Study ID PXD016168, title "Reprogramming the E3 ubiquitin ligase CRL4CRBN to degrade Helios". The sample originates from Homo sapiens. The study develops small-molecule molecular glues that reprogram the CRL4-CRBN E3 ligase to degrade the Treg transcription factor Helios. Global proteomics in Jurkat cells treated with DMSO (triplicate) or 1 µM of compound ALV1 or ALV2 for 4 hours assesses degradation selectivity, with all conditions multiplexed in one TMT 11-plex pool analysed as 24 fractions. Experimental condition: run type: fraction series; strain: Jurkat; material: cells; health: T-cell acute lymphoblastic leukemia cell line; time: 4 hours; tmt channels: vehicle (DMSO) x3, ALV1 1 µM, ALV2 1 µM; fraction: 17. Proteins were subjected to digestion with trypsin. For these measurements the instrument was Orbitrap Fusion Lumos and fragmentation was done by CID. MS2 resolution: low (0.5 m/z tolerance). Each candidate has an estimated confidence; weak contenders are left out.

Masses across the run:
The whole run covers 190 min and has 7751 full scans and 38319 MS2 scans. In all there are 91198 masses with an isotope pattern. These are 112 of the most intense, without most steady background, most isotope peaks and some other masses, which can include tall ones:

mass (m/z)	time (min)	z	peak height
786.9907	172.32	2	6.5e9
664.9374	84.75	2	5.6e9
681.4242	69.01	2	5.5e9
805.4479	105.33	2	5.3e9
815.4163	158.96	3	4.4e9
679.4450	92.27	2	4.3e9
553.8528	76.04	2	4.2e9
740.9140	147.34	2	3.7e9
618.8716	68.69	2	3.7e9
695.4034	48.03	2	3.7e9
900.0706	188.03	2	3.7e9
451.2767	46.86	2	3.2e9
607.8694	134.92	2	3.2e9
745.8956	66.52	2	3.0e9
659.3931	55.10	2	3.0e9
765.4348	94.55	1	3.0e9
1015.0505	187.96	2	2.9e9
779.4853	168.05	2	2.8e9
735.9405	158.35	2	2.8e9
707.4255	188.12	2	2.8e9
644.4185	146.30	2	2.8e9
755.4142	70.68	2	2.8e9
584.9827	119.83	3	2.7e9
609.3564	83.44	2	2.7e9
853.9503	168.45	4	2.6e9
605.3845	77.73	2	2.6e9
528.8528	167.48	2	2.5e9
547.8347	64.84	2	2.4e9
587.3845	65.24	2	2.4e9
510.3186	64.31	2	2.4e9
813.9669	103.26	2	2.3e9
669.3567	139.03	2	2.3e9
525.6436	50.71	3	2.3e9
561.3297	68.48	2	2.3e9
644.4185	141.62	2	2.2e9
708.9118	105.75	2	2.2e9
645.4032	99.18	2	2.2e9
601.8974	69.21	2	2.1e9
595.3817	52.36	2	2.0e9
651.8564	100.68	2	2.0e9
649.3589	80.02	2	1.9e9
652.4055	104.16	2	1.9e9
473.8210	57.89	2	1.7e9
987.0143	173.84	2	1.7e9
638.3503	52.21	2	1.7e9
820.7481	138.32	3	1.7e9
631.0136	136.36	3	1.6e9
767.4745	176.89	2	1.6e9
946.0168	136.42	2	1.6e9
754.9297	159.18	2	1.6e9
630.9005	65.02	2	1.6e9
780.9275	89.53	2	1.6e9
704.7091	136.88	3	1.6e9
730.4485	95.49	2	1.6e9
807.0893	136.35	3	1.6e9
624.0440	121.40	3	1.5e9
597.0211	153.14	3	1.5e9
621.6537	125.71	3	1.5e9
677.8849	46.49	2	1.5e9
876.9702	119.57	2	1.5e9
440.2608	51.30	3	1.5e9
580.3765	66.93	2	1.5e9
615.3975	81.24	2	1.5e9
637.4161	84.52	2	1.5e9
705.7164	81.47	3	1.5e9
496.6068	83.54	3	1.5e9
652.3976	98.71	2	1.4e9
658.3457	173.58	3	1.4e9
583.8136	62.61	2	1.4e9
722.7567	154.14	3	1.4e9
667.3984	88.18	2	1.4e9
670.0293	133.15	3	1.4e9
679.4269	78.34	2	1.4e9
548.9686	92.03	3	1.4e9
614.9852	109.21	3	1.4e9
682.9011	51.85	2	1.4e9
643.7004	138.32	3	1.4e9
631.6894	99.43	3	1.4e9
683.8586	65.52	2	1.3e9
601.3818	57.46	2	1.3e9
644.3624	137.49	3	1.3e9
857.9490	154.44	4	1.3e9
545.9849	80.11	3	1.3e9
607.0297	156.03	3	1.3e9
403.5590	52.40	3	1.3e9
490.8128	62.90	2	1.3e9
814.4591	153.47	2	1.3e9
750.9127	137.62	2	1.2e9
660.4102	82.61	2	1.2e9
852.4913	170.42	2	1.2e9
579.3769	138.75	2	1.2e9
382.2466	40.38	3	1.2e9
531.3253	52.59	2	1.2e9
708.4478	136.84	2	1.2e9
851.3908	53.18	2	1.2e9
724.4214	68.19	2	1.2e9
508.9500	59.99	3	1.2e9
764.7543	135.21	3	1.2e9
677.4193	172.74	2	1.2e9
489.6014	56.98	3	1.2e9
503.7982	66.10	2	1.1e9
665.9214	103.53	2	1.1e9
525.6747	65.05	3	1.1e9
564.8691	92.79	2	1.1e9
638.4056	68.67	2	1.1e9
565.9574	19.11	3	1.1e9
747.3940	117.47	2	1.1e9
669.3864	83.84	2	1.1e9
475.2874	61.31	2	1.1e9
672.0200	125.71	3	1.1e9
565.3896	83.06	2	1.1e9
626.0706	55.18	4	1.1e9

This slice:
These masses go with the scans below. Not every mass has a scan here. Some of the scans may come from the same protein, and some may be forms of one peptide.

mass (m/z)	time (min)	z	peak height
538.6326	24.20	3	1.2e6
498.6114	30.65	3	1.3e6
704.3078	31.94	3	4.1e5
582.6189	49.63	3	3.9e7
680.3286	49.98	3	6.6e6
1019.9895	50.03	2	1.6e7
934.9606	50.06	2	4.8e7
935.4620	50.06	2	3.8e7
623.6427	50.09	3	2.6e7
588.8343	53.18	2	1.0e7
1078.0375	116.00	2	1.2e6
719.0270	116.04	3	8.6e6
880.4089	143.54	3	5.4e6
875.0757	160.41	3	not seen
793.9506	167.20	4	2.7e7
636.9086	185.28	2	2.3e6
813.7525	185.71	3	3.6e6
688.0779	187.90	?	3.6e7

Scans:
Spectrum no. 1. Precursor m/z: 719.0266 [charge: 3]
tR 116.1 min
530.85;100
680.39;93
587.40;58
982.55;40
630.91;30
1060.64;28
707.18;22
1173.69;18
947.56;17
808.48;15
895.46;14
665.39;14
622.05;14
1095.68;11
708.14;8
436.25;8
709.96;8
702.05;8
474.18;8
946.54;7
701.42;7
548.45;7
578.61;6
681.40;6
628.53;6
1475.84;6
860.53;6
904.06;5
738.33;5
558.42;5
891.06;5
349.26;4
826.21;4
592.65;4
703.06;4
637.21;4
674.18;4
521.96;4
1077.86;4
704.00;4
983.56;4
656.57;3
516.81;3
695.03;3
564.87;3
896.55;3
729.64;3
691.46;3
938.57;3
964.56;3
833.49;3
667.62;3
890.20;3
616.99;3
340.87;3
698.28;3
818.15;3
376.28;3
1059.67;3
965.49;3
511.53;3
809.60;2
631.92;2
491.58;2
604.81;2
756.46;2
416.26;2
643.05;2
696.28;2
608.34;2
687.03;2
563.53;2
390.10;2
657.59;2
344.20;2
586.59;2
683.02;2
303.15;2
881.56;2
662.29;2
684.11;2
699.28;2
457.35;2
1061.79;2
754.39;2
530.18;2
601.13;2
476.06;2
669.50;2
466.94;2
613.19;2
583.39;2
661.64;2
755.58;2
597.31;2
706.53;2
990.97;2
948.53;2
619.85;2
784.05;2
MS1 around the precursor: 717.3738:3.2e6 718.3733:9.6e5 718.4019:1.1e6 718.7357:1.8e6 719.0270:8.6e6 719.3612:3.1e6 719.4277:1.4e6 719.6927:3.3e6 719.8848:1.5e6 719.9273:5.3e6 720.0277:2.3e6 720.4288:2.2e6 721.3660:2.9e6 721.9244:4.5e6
Interpretation: [TMT6plex]-SLQC[Carbamidomethyl]DNLLSSQPFSSSR (prob. 99%)
Ion assignments: b7++ 530.85, y6 680.39, b8++ 587.40, y9 982.55, b9++ 630.91, b7 1060.64, b8 1173.69, b6 947.56, y7 808.48, y8 895.46, b10-H2O++ 665.39, b9-H2O++ 622.05, y10 1095.68, y4 436.25, b4-NH3 701.42, y10++ 548.45, y6 13C 681.40, b11 1475.84, b13++ 860.53, b14++ 904.06, b3 558.42, y3 349.26, y9 13C 983.56, y8 13C 896.55, y9-H2O 964.56, b5 833.49, y7 13C 809.60, b7 13C 1061.79, y5 583.39, b6 13C 948.53

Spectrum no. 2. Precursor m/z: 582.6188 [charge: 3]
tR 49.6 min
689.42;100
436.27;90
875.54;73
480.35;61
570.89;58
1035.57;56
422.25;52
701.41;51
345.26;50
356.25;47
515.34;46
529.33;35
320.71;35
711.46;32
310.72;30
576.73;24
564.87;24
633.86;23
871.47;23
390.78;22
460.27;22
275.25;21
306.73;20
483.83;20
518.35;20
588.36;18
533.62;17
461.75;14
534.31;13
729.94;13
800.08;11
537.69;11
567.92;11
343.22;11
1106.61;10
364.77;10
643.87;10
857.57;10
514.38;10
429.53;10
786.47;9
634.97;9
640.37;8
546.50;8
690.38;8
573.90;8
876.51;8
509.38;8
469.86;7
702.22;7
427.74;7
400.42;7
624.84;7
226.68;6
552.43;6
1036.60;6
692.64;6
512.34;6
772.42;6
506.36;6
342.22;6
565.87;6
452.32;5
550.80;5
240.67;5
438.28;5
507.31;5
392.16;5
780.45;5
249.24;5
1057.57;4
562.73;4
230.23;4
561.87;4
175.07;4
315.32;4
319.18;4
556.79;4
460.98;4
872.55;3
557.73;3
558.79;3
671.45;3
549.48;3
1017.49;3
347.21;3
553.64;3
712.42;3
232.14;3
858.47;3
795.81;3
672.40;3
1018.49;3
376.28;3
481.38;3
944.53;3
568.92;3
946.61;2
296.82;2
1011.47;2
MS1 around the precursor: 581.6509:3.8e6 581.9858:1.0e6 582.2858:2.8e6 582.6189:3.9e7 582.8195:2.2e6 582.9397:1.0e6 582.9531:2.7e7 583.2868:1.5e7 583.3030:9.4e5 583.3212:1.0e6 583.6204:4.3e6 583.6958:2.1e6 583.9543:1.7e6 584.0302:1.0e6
Interpretation: [TMT6plex]-IHC[Carbamidomethyl]AC[Carbamidomethyl]WTQDGLR (prob. 99%)
Ion assignments: y6 689.42, b5++ 436.27, y7 875.54, b2 480.35, b7-H2O++ 570.89, y8 1035.57, b9++ 701.41, y3 345.26, b4++ 356.25, b6++ 529.33, b3++ 320.71, b4 711.46, parent-H2O+++ 576.73, y10++ 633.86, b5 871.47, y4 460.27, y8++ 518.35, y5 588.36, b10++ 729.94, b1 343.22, y9 1106.61, b8++ 643.87, b11++ 786.47, b3 640.37, y6 13C 690.38, y7 13C 876.51, y8 13C 1036.60, a2 452.32, y7++ 438.28, b6 1057.57, a1 315.32, b5 13C 872.55, y6-H2O 671.45, b4 13C 712.42, b2 13C 481.38

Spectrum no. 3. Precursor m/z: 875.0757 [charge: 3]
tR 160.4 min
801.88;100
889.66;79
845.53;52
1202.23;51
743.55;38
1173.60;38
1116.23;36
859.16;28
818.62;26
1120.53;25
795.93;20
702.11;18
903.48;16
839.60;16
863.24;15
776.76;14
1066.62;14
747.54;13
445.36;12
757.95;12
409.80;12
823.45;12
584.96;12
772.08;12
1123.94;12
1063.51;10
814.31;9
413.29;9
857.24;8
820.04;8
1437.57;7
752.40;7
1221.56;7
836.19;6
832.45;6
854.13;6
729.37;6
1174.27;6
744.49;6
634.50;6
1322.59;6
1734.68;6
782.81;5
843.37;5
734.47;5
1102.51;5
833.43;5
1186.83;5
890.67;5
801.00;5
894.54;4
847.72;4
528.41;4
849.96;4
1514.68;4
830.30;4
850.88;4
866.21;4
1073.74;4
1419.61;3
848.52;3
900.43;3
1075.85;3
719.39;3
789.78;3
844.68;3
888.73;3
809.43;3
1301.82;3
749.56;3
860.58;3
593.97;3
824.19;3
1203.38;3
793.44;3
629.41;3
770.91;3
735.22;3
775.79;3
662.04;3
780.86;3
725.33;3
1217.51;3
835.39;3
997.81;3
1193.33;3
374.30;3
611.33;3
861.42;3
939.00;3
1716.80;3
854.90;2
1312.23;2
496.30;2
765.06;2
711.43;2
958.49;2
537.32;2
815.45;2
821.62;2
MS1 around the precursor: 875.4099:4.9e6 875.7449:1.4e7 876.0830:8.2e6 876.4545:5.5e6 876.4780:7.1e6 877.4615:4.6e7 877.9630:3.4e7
Interpretation: [TMT6plex]-VFTGLAAPSLDTTGC[Carbamidomethyl]C[Carbamidomethyl]NHVDGMA (prob. 99%)
Ion assignments: b7 889.66, b21++ 1202.23, y7 or b13-H2O++ 743.55, b20++ 1173.60, b19++ 1116.23, y16-H2O++ 859.16, b6 818.62, y10 1120.53, b12++ 702.11, y8 903.48, b18++ 1066.62, b5 747.54, b7++ 445.36, b6++ 409.80, b14-H2O++ 772.08, y9 1063.51, y13 1437.57, y11 1221.56, b4 634.50, y12 1322.59, y10-H2O 1102.51, b10 1186.83, b7 13C 890.67, b9 1073.74, y13-H2O 1419.61, y13++ 719.39, b11 1301.82, y6 629.41, y12++ 662.04, y18++ 939.00, y16-H2O 1716.80

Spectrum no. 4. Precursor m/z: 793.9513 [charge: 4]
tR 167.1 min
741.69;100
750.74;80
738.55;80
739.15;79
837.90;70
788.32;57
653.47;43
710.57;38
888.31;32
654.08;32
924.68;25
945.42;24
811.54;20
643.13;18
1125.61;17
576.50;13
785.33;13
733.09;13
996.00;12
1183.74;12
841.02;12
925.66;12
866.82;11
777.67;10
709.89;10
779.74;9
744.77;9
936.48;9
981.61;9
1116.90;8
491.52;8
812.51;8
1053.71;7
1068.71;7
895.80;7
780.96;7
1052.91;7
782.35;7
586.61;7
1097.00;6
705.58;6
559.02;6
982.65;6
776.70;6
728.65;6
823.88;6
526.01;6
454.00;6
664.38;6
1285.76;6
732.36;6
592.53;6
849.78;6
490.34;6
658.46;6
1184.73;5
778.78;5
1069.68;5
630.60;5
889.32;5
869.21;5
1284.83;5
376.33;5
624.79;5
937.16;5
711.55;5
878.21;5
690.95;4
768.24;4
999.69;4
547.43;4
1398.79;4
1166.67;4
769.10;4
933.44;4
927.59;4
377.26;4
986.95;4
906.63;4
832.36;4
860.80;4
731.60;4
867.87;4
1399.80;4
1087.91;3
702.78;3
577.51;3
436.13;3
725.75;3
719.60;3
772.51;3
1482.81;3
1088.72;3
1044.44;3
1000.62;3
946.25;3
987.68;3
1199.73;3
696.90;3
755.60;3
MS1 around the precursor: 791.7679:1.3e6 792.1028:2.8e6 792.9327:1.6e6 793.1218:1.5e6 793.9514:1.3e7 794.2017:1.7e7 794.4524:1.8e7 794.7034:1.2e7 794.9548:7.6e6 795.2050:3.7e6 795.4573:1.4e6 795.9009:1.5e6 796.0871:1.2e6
Interpretation: [TMT6plex]-FIGYTLGSDTNTVVGLPRPIHESIK[TMT6plex] (prob. 99%)
Ion assignments: b12-H2O++ 741.69, b12++ or y19+++ 750.74, y11++ 738.55, y13++ 837.90, y12++ 788.32, y9++ 653.47, b4 710.57, y14++ 888.31, b6 924.68, y15++ 945.42, b5 811.54, b10++ 643.13, y19++ 1125.61, y3 576.50, y16++ 996.00, b9 1183.74, b6 13C 925.66, b22+++ 866.82, y10++ 709.89, b7 981.61, b5 13C 812.51, b8 1068.71, y4 705.58, b7 13C 982.65, b2 490.34, b9 13C 1184.73, b8 13C 1069.68, b10 1284.83, y1 376.33, b4 13C 711.55, b3 547.43, b11 1398.79, b6-H2O 906.63, b11 13C 1399.80, y3 13C 577.51

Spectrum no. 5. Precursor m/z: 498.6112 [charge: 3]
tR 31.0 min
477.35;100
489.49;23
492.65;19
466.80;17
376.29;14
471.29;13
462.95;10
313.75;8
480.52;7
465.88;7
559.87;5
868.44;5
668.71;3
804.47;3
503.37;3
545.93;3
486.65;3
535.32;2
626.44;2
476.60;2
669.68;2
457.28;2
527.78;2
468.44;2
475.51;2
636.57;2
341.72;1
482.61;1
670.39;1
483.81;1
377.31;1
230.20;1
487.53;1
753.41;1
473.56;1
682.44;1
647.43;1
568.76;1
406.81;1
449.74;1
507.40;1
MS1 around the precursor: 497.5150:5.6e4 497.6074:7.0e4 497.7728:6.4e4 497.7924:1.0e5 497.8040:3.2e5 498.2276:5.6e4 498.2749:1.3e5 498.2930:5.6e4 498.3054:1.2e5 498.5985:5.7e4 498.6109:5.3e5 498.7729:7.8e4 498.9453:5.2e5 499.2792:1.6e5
Interpretation: [TMT6plex]-AAYM[Oxidation]ADHLK[TMT6plex] (prob. 99%)
Ion assignments: y2 489.49, parent-H2O+++ 492.65, y1 376.29, y6-H2O++ or y2-H2O 471.29, y3++ 313.75, y6++ 480.52, b8++ 559.87, b6 868.44, b7++ 503.37, b3 535.32, y3 626.44, y1 13C 377.31, b5 753.41

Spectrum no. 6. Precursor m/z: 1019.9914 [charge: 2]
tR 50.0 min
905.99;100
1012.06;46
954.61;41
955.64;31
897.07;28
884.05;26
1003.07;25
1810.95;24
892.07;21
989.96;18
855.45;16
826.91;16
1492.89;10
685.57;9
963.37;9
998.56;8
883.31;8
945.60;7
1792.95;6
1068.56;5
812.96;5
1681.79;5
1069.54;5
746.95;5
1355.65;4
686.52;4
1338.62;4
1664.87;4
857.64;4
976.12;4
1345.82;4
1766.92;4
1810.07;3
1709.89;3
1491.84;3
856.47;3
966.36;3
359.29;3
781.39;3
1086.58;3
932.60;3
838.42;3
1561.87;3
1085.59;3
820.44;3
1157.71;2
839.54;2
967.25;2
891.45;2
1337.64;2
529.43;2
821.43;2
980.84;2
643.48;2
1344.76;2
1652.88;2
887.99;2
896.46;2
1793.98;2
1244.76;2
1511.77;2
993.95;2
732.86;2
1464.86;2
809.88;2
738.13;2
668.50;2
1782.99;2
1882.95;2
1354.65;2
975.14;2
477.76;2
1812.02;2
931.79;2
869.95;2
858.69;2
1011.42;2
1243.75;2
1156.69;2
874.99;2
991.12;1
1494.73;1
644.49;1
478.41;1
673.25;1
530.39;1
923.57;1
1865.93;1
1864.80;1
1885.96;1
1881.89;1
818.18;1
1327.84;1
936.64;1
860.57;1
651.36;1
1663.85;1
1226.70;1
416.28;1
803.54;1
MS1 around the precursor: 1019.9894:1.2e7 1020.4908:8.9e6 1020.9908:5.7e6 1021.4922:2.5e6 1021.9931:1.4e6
Interpretation: [TMT6plex]-EGLRPGDTTSTFC[Carbamidomethyl]GTPN (prob. 99%)
Ion assignments: b7 954.61, b7 13C 955.64, y14-H2O 1492.89, b4 685.57, y8 883.31, b15-NH3 1792.95, y10-NH3 1068.56, b4 13C 686.52, b15 1810.07, b12 1491.84, y9-H2O 966.36, b1 359.29, y10 1085.59, y13-NH3 1337.64, b3 529.43, b11 1344.76, b15-NH3 13C 1793.98

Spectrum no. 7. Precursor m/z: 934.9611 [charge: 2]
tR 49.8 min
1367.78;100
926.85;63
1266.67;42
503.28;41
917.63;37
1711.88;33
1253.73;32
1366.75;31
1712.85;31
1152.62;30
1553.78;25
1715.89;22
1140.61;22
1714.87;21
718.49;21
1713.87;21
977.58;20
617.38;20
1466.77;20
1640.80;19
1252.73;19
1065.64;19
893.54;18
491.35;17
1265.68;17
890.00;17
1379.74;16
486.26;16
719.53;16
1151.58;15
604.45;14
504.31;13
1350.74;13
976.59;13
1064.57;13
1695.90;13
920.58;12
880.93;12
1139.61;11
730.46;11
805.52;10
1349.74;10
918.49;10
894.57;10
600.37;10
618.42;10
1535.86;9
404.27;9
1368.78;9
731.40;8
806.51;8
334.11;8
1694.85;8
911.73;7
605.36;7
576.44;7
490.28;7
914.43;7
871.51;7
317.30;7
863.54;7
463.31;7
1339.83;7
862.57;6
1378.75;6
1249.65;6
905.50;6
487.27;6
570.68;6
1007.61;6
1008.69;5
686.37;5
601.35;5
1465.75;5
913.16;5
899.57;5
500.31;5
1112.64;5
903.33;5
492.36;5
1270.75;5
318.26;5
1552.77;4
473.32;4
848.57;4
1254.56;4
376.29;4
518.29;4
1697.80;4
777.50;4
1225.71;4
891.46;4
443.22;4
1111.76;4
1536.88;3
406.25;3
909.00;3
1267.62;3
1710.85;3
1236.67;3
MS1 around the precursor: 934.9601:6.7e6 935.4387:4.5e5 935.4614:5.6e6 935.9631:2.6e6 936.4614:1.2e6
Interpretation: [TMT6plex]-SSSLNSGNYLNPAC[Carbamidomethyl]R (prob. 99%)
Ion assignments: parent-NH3++ 926.85, y4 503.28, b11 1366.75, b5 718.49, y5 617.38, b10 1252.73, y7 893.54, b3 491.35, y11 1265.68, y4-NH3 486.26, y10 1151.58, b4 604.45, y4 13C 504.31, b8 976.59, y9 1064.57, b9 1139.61, y6 730.46, b6 805.52, b11-NH3 1349.74, y7 13C 894.57, y5-NH3 600.37, y5 13C 618.42, y14-NH3 1535.86, b2 404.27, b14 1694.85, b4 13C 605.36, b1 317.30, a3 463.31, b7 862.57, y12 1378.75, y4-NH3 13C 487.27, y8 1007.61, y13 1465.75, b3 13C 492.36, y14 1552.77, b3-H2O 473.32, a2 376.29, a6 777.50, y14-NH3 13C 1536.88, y3 406.25

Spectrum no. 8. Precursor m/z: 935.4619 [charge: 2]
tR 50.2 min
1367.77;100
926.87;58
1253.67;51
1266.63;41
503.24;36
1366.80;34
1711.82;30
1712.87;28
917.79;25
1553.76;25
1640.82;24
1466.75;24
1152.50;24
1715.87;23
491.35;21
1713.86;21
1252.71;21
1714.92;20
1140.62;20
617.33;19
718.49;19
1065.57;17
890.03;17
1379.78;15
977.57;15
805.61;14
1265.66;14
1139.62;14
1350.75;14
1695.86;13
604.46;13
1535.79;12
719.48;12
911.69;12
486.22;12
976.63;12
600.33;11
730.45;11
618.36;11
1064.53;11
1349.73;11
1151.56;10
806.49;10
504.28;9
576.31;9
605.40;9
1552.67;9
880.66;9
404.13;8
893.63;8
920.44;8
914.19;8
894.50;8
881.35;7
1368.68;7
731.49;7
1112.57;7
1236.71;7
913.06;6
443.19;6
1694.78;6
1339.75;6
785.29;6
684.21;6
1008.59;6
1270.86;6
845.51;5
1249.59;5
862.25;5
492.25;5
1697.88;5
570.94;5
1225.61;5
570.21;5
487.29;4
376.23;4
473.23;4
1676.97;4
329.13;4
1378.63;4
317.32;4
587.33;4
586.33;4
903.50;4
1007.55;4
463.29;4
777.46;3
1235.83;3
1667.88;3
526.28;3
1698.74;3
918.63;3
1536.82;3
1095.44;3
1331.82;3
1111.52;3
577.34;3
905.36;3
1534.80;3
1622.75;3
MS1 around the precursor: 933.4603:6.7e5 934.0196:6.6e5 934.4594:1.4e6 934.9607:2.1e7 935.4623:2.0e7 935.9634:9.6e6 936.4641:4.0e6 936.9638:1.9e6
Interpretation: [TMT6plex]-SSSLNSGNYLNPAC[Carbamidomethyl]R at M+1 (prob. 60%) / [TMT6plex]-SSSLNSGN[Deamidated]YLNPAC[Carbamidomethyl]R (prob. 20%) / [TMT6plex]-SSSLNSGNYLN[Deamidated]PAC[Carbamidomethyl]R (prob. 15%) / [TMT6plex]-SSSLN[Deamidated]SGNYLNPAC[Carbamidomethyl]R (prob. 5%)
Either deamidation, or the instrument picked a heavier isotope.
Ion assignments under the best match: parent-NH3++ 926.87, y4 503.24, b11 1366.80, b3 491.35, b10 1252.71, y5 617.33, b5 718.49, b6 805.61, y11 1265.66, b9 1139.62, b4 604.46, y14-NH3 1535.79, y4-NH3 486.22, b8 976.63, y5-NH3 600.33, y6 730.45, y9 1064.53, b11-NH3 1349.73, y10 1151.56, y4 13C 504.28, y10++ or a4 576.31, y14 1552.67, y7 893.63, y6 13C 731.49, b14 1694.78, b7-NH3 845.51, b3 13C 492.25, y4-NH3 13C 487.29, a2 376.23, b3-H2O 473.23, b14-H2O 1676.97, y12 1378.63, b1 317.32, b4-H2O 586.33, y8 1007.55, a3 463.29, a6 777.46, y14-NH3 13C 1536.82

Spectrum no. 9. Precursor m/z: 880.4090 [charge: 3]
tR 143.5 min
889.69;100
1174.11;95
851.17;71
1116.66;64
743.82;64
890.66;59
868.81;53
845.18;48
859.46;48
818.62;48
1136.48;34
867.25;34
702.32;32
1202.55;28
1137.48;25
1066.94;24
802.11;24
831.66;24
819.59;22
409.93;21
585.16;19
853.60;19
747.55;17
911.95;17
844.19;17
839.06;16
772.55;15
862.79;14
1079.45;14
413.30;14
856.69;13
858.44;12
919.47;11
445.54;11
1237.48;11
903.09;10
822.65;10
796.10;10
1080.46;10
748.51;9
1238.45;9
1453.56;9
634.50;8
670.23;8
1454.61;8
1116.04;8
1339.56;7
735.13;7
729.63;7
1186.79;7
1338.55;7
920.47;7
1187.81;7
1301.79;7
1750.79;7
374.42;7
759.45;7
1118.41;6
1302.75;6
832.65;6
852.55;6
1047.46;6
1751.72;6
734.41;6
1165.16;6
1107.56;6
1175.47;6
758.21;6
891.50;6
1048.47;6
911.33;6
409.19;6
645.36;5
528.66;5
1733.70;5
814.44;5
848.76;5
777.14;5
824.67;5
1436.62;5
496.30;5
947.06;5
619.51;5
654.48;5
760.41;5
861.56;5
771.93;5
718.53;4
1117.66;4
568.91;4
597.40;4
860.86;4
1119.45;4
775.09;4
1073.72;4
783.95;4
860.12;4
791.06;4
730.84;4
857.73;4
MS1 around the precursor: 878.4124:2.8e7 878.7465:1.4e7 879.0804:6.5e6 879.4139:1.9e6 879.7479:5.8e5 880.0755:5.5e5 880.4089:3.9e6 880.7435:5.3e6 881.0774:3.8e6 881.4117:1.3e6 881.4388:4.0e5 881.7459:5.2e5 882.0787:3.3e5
Compared with scan 3, the neutral mass is about 16.00 Da heavier. The peaks in common include that scan's b7++, b9, b10, b11, b12++, b18++, b19++ and b21++. Moved by the same mass: scan 3's y6 to 645.36, y8 to 919.47, y9 to 1079.45, y10 to 1136.48, y11 to 1237.48.
Interpretation: [TMT6plex]-VFTGLAAPSLDTTGC[Carbamidomethyl]C[Carbamidomethyl]NHVDGM[Oxidation]A (prob. 99%)
Ion assignments: b7 889.69, b13-H2O++ 743.82, b7 13C 890.66, b6 818.62, y10 1136.48, b12++ 702.32, b21++ 1202.55, y10 13C 1137.48, b18++ 1066.94, b6 13C 819.59, b6++ 409.93, b5 747.55, y9 1079.45, y8 919.47, b7++ 445.54, y11 1237.48, y9 13C 1080.46, b5 13C 748.51, y11 13C 1238.45, y13 1453.56, b4 634.50, y12++ 670.23, y13 13C 1454.61, b19++ 1116.04, y12 13C 1339.56, b5-H2O 729.63, b10 1186.79, y12 1338.55, y8 13C 920.47, b11 1301.79, y16 1750.79, y7 759.45, y10-H2O 1118.41, b11 13C 1302.75, y16 13C 1751.72, y4 409.19, y6 645.36, y18++ 947.06, y11++ 619.51, y10++ 568.91, b9 1073.72, y14++ 783.95

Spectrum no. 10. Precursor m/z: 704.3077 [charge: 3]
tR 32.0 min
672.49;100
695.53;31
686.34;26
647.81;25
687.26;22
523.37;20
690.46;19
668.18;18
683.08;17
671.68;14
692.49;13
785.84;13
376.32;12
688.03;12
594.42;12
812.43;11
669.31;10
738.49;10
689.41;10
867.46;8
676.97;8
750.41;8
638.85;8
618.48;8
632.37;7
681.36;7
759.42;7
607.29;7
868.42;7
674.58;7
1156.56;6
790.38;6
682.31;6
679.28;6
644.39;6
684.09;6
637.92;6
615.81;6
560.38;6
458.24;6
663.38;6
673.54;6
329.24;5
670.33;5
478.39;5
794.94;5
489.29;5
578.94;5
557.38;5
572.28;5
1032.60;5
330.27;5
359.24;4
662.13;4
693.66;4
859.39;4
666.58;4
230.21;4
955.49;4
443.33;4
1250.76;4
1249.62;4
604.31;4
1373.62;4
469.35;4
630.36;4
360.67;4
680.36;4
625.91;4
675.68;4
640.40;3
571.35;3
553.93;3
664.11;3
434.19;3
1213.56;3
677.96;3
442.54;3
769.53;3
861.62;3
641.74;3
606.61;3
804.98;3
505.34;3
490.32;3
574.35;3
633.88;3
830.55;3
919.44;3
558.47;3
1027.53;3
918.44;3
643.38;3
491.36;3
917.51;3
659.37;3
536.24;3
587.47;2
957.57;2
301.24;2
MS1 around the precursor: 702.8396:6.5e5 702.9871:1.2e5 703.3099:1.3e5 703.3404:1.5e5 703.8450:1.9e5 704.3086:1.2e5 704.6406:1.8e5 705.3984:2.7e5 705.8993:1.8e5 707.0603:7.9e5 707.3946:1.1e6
Interpretation: [TMT6plex]-SQDFC[Carbamidomethyl]C[Carbamidomethyl]EGC[Carbamidomethyl]GSAM[Oxidation]K[TMT6plex] (prob. 99%)
Ion assignments: y2 523.37, b4-NH3 690.46, b12-H2O++ 785.84, y1 376.32, y3 594.42, y5 738.49, b4-H2O 689.41, b5 867.46, b11-H2O++ 750.41, y4 681.36, b8++ 607.29, b7 1156.56, b3 560.38, y4-H2O 663.38, y7++ 478.39, y7 955.49, b9 1373.62, b8 1213.56, y2-H2O 505.34, b6 1027.53

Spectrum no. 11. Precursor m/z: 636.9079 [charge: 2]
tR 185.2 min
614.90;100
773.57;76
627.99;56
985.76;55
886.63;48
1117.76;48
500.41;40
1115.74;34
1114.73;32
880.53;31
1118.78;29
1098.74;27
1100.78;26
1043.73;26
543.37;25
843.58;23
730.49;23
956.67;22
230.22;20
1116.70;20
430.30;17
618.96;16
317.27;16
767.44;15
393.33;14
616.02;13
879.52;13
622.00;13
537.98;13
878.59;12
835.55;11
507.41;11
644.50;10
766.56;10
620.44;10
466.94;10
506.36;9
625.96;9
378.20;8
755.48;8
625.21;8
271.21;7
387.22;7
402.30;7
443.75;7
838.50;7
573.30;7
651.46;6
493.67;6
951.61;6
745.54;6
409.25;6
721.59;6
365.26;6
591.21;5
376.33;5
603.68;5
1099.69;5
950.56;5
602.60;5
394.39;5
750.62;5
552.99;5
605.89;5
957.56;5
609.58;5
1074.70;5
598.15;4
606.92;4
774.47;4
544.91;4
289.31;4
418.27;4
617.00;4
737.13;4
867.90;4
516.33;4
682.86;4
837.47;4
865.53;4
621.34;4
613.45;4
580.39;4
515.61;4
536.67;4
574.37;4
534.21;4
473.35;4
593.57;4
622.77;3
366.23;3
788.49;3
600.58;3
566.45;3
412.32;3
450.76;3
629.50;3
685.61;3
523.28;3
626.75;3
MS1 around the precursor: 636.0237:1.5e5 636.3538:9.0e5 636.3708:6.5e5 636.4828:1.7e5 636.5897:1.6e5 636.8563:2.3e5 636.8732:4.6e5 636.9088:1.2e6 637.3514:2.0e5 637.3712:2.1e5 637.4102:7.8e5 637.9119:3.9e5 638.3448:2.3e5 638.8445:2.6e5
Interpretation: [TMT6plex]-SLLTELVLR (prob. 99%)
Ion assignments: b5 773.57, parent-H2O++ 627.99, b7 985.76, b6 886.63, y4 500.41, b8 1098.74, b3 543.37, y7 843.58, y6 730.49, y8 956.67, b2 430.30, b1 317.27, b4 644.50, b5-H2O 755.48, y2-NH3 271.21, a2 402.30, a5 745.54, b8 13C 1099.69, y8 13C 957.56, b5 13C 774.47, a1 289.31, b2-H2O 412.32, y5 629.50

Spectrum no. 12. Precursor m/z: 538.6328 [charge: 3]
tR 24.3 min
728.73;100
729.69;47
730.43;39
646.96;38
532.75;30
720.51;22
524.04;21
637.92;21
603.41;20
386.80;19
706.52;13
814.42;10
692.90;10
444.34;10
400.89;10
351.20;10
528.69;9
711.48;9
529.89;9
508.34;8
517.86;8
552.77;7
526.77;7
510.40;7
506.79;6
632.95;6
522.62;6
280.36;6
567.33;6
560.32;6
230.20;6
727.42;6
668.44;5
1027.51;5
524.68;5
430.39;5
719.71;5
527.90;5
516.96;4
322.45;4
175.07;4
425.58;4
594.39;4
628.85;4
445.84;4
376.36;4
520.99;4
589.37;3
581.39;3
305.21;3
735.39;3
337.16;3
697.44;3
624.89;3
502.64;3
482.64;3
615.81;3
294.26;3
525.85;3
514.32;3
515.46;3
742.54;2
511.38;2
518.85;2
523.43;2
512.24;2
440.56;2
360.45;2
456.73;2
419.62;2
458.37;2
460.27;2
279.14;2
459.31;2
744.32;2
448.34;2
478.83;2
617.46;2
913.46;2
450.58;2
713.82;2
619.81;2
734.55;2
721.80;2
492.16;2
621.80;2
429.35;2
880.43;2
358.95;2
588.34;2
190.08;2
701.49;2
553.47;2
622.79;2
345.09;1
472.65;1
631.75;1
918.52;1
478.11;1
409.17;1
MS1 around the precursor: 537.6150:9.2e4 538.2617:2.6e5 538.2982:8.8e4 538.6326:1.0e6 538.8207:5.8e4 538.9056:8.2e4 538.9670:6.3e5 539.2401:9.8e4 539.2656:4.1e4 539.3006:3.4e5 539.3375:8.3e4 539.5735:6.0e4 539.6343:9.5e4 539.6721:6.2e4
Interpretation: [TMT6plex]-K[TMT6plex]GGVSC[Carbamidomethyl]GTSFR (prob. 99%)
Ion assignments: b9++ 646.96, parent-H2O+++ 532.75, b10++ 720.51, b9-H2O++ 637.92, b8++ 603.41, y7 814.42, b5++ 444.34, b4++ 400.89, b3++ 351.20, b10-H2O++ 711.48, y4 510.40, y5 567.33, y6 727.42, y10 1027.51, y1 175.07, y10++ 514.32, y4 13C 511.38

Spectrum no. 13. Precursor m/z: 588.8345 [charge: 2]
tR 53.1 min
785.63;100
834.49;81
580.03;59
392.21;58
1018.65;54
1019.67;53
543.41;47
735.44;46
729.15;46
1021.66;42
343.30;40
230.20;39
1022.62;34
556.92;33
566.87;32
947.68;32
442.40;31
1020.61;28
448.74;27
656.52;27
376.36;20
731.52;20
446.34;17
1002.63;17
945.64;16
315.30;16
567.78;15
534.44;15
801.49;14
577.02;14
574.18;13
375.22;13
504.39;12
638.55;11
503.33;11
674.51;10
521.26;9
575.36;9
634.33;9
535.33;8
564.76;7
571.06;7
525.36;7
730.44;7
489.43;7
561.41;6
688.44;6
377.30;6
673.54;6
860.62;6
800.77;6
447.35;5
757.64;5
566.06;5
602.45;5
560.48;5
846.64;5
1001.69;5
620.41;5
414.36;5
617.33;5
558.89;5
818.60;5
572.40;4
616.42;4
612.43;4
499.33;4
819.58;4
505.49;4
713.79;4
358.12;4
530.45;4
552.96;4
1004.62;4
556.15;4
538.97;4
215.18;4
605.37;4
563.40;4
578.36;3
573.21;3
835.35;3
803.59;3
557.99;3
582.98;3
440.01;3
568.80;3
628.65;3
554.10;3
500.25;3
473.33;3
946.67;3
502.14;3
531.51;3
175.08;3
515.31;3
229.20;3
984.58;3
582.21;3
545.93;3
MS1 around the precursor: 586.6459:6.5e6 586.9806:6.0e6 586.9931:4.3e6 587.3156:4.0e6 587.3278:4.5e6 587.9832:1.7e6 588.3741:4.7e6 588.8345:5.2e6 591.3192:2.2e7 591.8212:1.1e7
Interpretation: [TMT6plex]-LVTIEC[Carbamidomethyl]GR (prob. 99%)
Ion assignments: b5 785.63, y7 834.49, parent-H2O++ 580.03, y3 392.21, b3 543.41, y6 735.44, b1 343.30, b2 442.40, b4 656.52, b7 1002.63, b6 945.64, a1 315.30, y3-NH3 375.22, b4-H2O 638.55, y4-H2O 503.33, y4 521.26, y5 634.33, b3-H2O 525.36, a2 414.36, y5-NH3 617.33, y5-H2O 616.42, y2-NH3 215.18, y7 13C 835.35, b6 13C 946.67, b7-H2O 984.58

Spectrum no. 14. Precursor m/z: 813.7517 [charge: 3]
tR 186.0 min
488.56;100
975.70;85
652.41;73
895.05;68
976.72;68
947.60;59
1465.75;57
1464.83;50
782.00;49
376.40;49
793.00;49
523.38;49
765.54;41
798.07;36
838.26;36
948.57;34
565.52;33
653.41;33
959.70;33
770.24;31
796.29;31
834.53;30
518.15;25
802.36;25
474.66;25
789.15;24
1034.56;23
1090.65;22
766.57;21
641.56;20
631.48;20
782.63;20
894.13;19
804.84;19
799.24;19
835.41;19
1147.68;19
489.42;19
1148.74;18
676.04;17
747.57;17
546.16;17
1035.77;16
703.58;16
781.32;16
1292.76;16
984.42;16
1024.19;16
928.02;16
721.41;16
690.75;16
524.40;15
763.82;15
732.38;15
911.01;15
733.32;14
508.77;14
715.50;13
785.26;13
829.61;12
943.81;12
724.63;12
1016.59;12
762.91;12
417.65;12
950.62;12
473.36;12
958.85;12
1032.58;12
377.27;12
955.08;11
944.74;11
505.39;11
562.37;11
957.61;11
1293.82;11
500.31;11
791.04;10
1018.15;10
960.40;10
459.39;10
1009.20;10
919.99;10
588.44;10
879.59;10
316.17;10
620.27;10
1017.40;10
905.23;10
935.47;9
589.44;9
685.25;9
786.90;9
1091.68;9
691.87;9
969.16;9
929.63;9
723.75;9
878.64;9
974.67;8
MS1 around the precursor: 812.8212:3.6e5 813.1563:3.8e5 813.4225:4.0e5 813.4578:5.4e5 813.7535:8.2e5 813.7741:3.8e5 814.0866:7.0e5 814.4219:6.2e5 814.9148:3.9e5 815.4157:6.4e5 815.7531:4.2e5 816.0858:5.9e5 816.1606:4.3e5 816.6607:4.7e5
Interpretation: [TMT6plex]-SEDC[Carbamidomethyl]ILSLDSDPLLEM[Oxidation]K[TMT6plex] (prob. 99%)
Ion assignments: y6++ 488.56, y6 975.70, y3 652.41, b6 947.60, b11 1464.83, y1 376.40, y2 523.38, y4 765.54, b13++ 838.26, b6 13C 948.57, b8-H2O++ 565.52, y3 13C 653.41, b5 834.53, b7 1034.56, y7 1090.65, y4 13C 766.57, b5 13C 835.41, b8 1147.68, y10++ 703.58, y9 1292.76, b4 721.41, y2 13C 524.40, b7-H2O 1016.59, b16++ 1032.58, y1 13C 377.27, y2-H2O 505.39, y9 13C 1293.82, y7 13C 1091.68, y5 878.64

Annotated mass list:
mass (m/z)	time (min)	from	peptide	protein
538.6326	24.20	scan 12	[TMT6plex]-K[TMT6plex]GGVSC[Carbamidomethyl]GTSFR	WAPL
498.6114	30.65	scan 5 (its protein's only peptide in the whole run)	[TMT6plex]-AAYM[Oxidation]ADHLK[TMT6plex]	PATZ1 (rests on one peptide)
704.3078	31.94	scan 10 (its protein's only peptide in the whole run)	[TMT6plex]-SQDFC[Carbamidomethyl]C[Carbamidomethyl]EGC[Carbamidomethyl]GSAM[Oxidation]K[TMT6plex]	UBE2J1 (rests on one peptide)
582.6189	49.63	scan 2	[TMT6plex]-IHC[Carbamidomethyl]AC[Carbamidomethyl]WTQDGLR	WDCP
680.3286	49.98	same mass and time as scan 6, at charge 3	[TMT6plex]-EGLRPGDTTSTFC[Carbamidomethyl]GTPN	PRKCI
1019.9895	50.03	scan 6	[TMT6plex]-EGLRPGDTTSTFC[Carbamidomethyl]GTPN	PRKCI
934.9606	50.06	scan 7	[TMT6plex]-SSSLNSGNYLNPAC[Carbamidomethyl]R	SCML2
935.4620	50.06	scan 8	[TMT6plex]-SSSLNSGNYLNPAC[Carbamidomethyl]R at M+1 (uncertain)	SCML2
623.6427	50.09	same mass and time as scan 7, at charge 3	[TMT6plex]-SSSLNSGNYLNPAC[Carbamidomethyl]R	SCML2
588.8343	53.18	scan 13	[TMT6plex]-LVTIEC[Carbamidomethyl]GR	PRKCI
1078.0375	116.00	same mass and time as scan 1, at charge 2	[TMT6plex]-SLQC[Carbamidomethyl]DNLLSSQPFSSSR	SCML2
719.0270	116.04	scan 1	[TMT6plex]-SLQC[Carbamidomethyl]DNLLSSQPFSSSR	SCML2
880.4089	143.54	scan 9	[TMT6plex]-VFTGLAAPSLDTTGC[Carbamidomethyl]C[Carbamidomethyl]NHVDGM[Oxidation]A	WDCP
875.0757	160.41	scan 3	[TMT6plex]-VFTGLAAPSLDTTGC[Carbamidomethyl]C[Carbamidomethyl]NHVDGMA	WDCP
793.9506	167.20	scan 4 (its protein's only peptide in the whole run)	[TMT6plex]-FIGYTLGSDTNTVVGLPRPIHESIK[TMT6plex]	STRIP1 (rests on one peptide)
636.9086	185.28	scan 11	[TMT6plex]-SLLTELVLR	DNPEP
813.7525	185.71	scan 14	[TMT6plex]-SEDC[Carbamidomethyl]ILSLDSDPLLEM[Oxidation]K[TMT6plex]	WAPL
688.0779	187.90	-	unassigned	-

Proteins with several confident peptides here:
- Scans 1, 7 and 8: 2 peptides of Sex comb on midleg-like protein 2 (SCML2, Q9UQR0). These scans cover residues 455-471 and 546-560 of its 700 residues.
- Scans 2, 3 and 9: 2 peptides of WD repeat and coiled-coil-containing protein (WDCP, Q9H6R7). These scans cover residues 159-170 and 699-721 of its 721 residues.
- Scans 6 and 13: 2 peptides of Protein kinase C iota type (PRKCI, P41743). These scans cover residues 185-192 and 402-418 of its 596 residues.
- Scans 12 and 14: 2 peptides of Wings apart-like protein homolog (WAPL, Q7Z5K2). These scans cover residues 248-264 and 339-349 of its 1190 residues.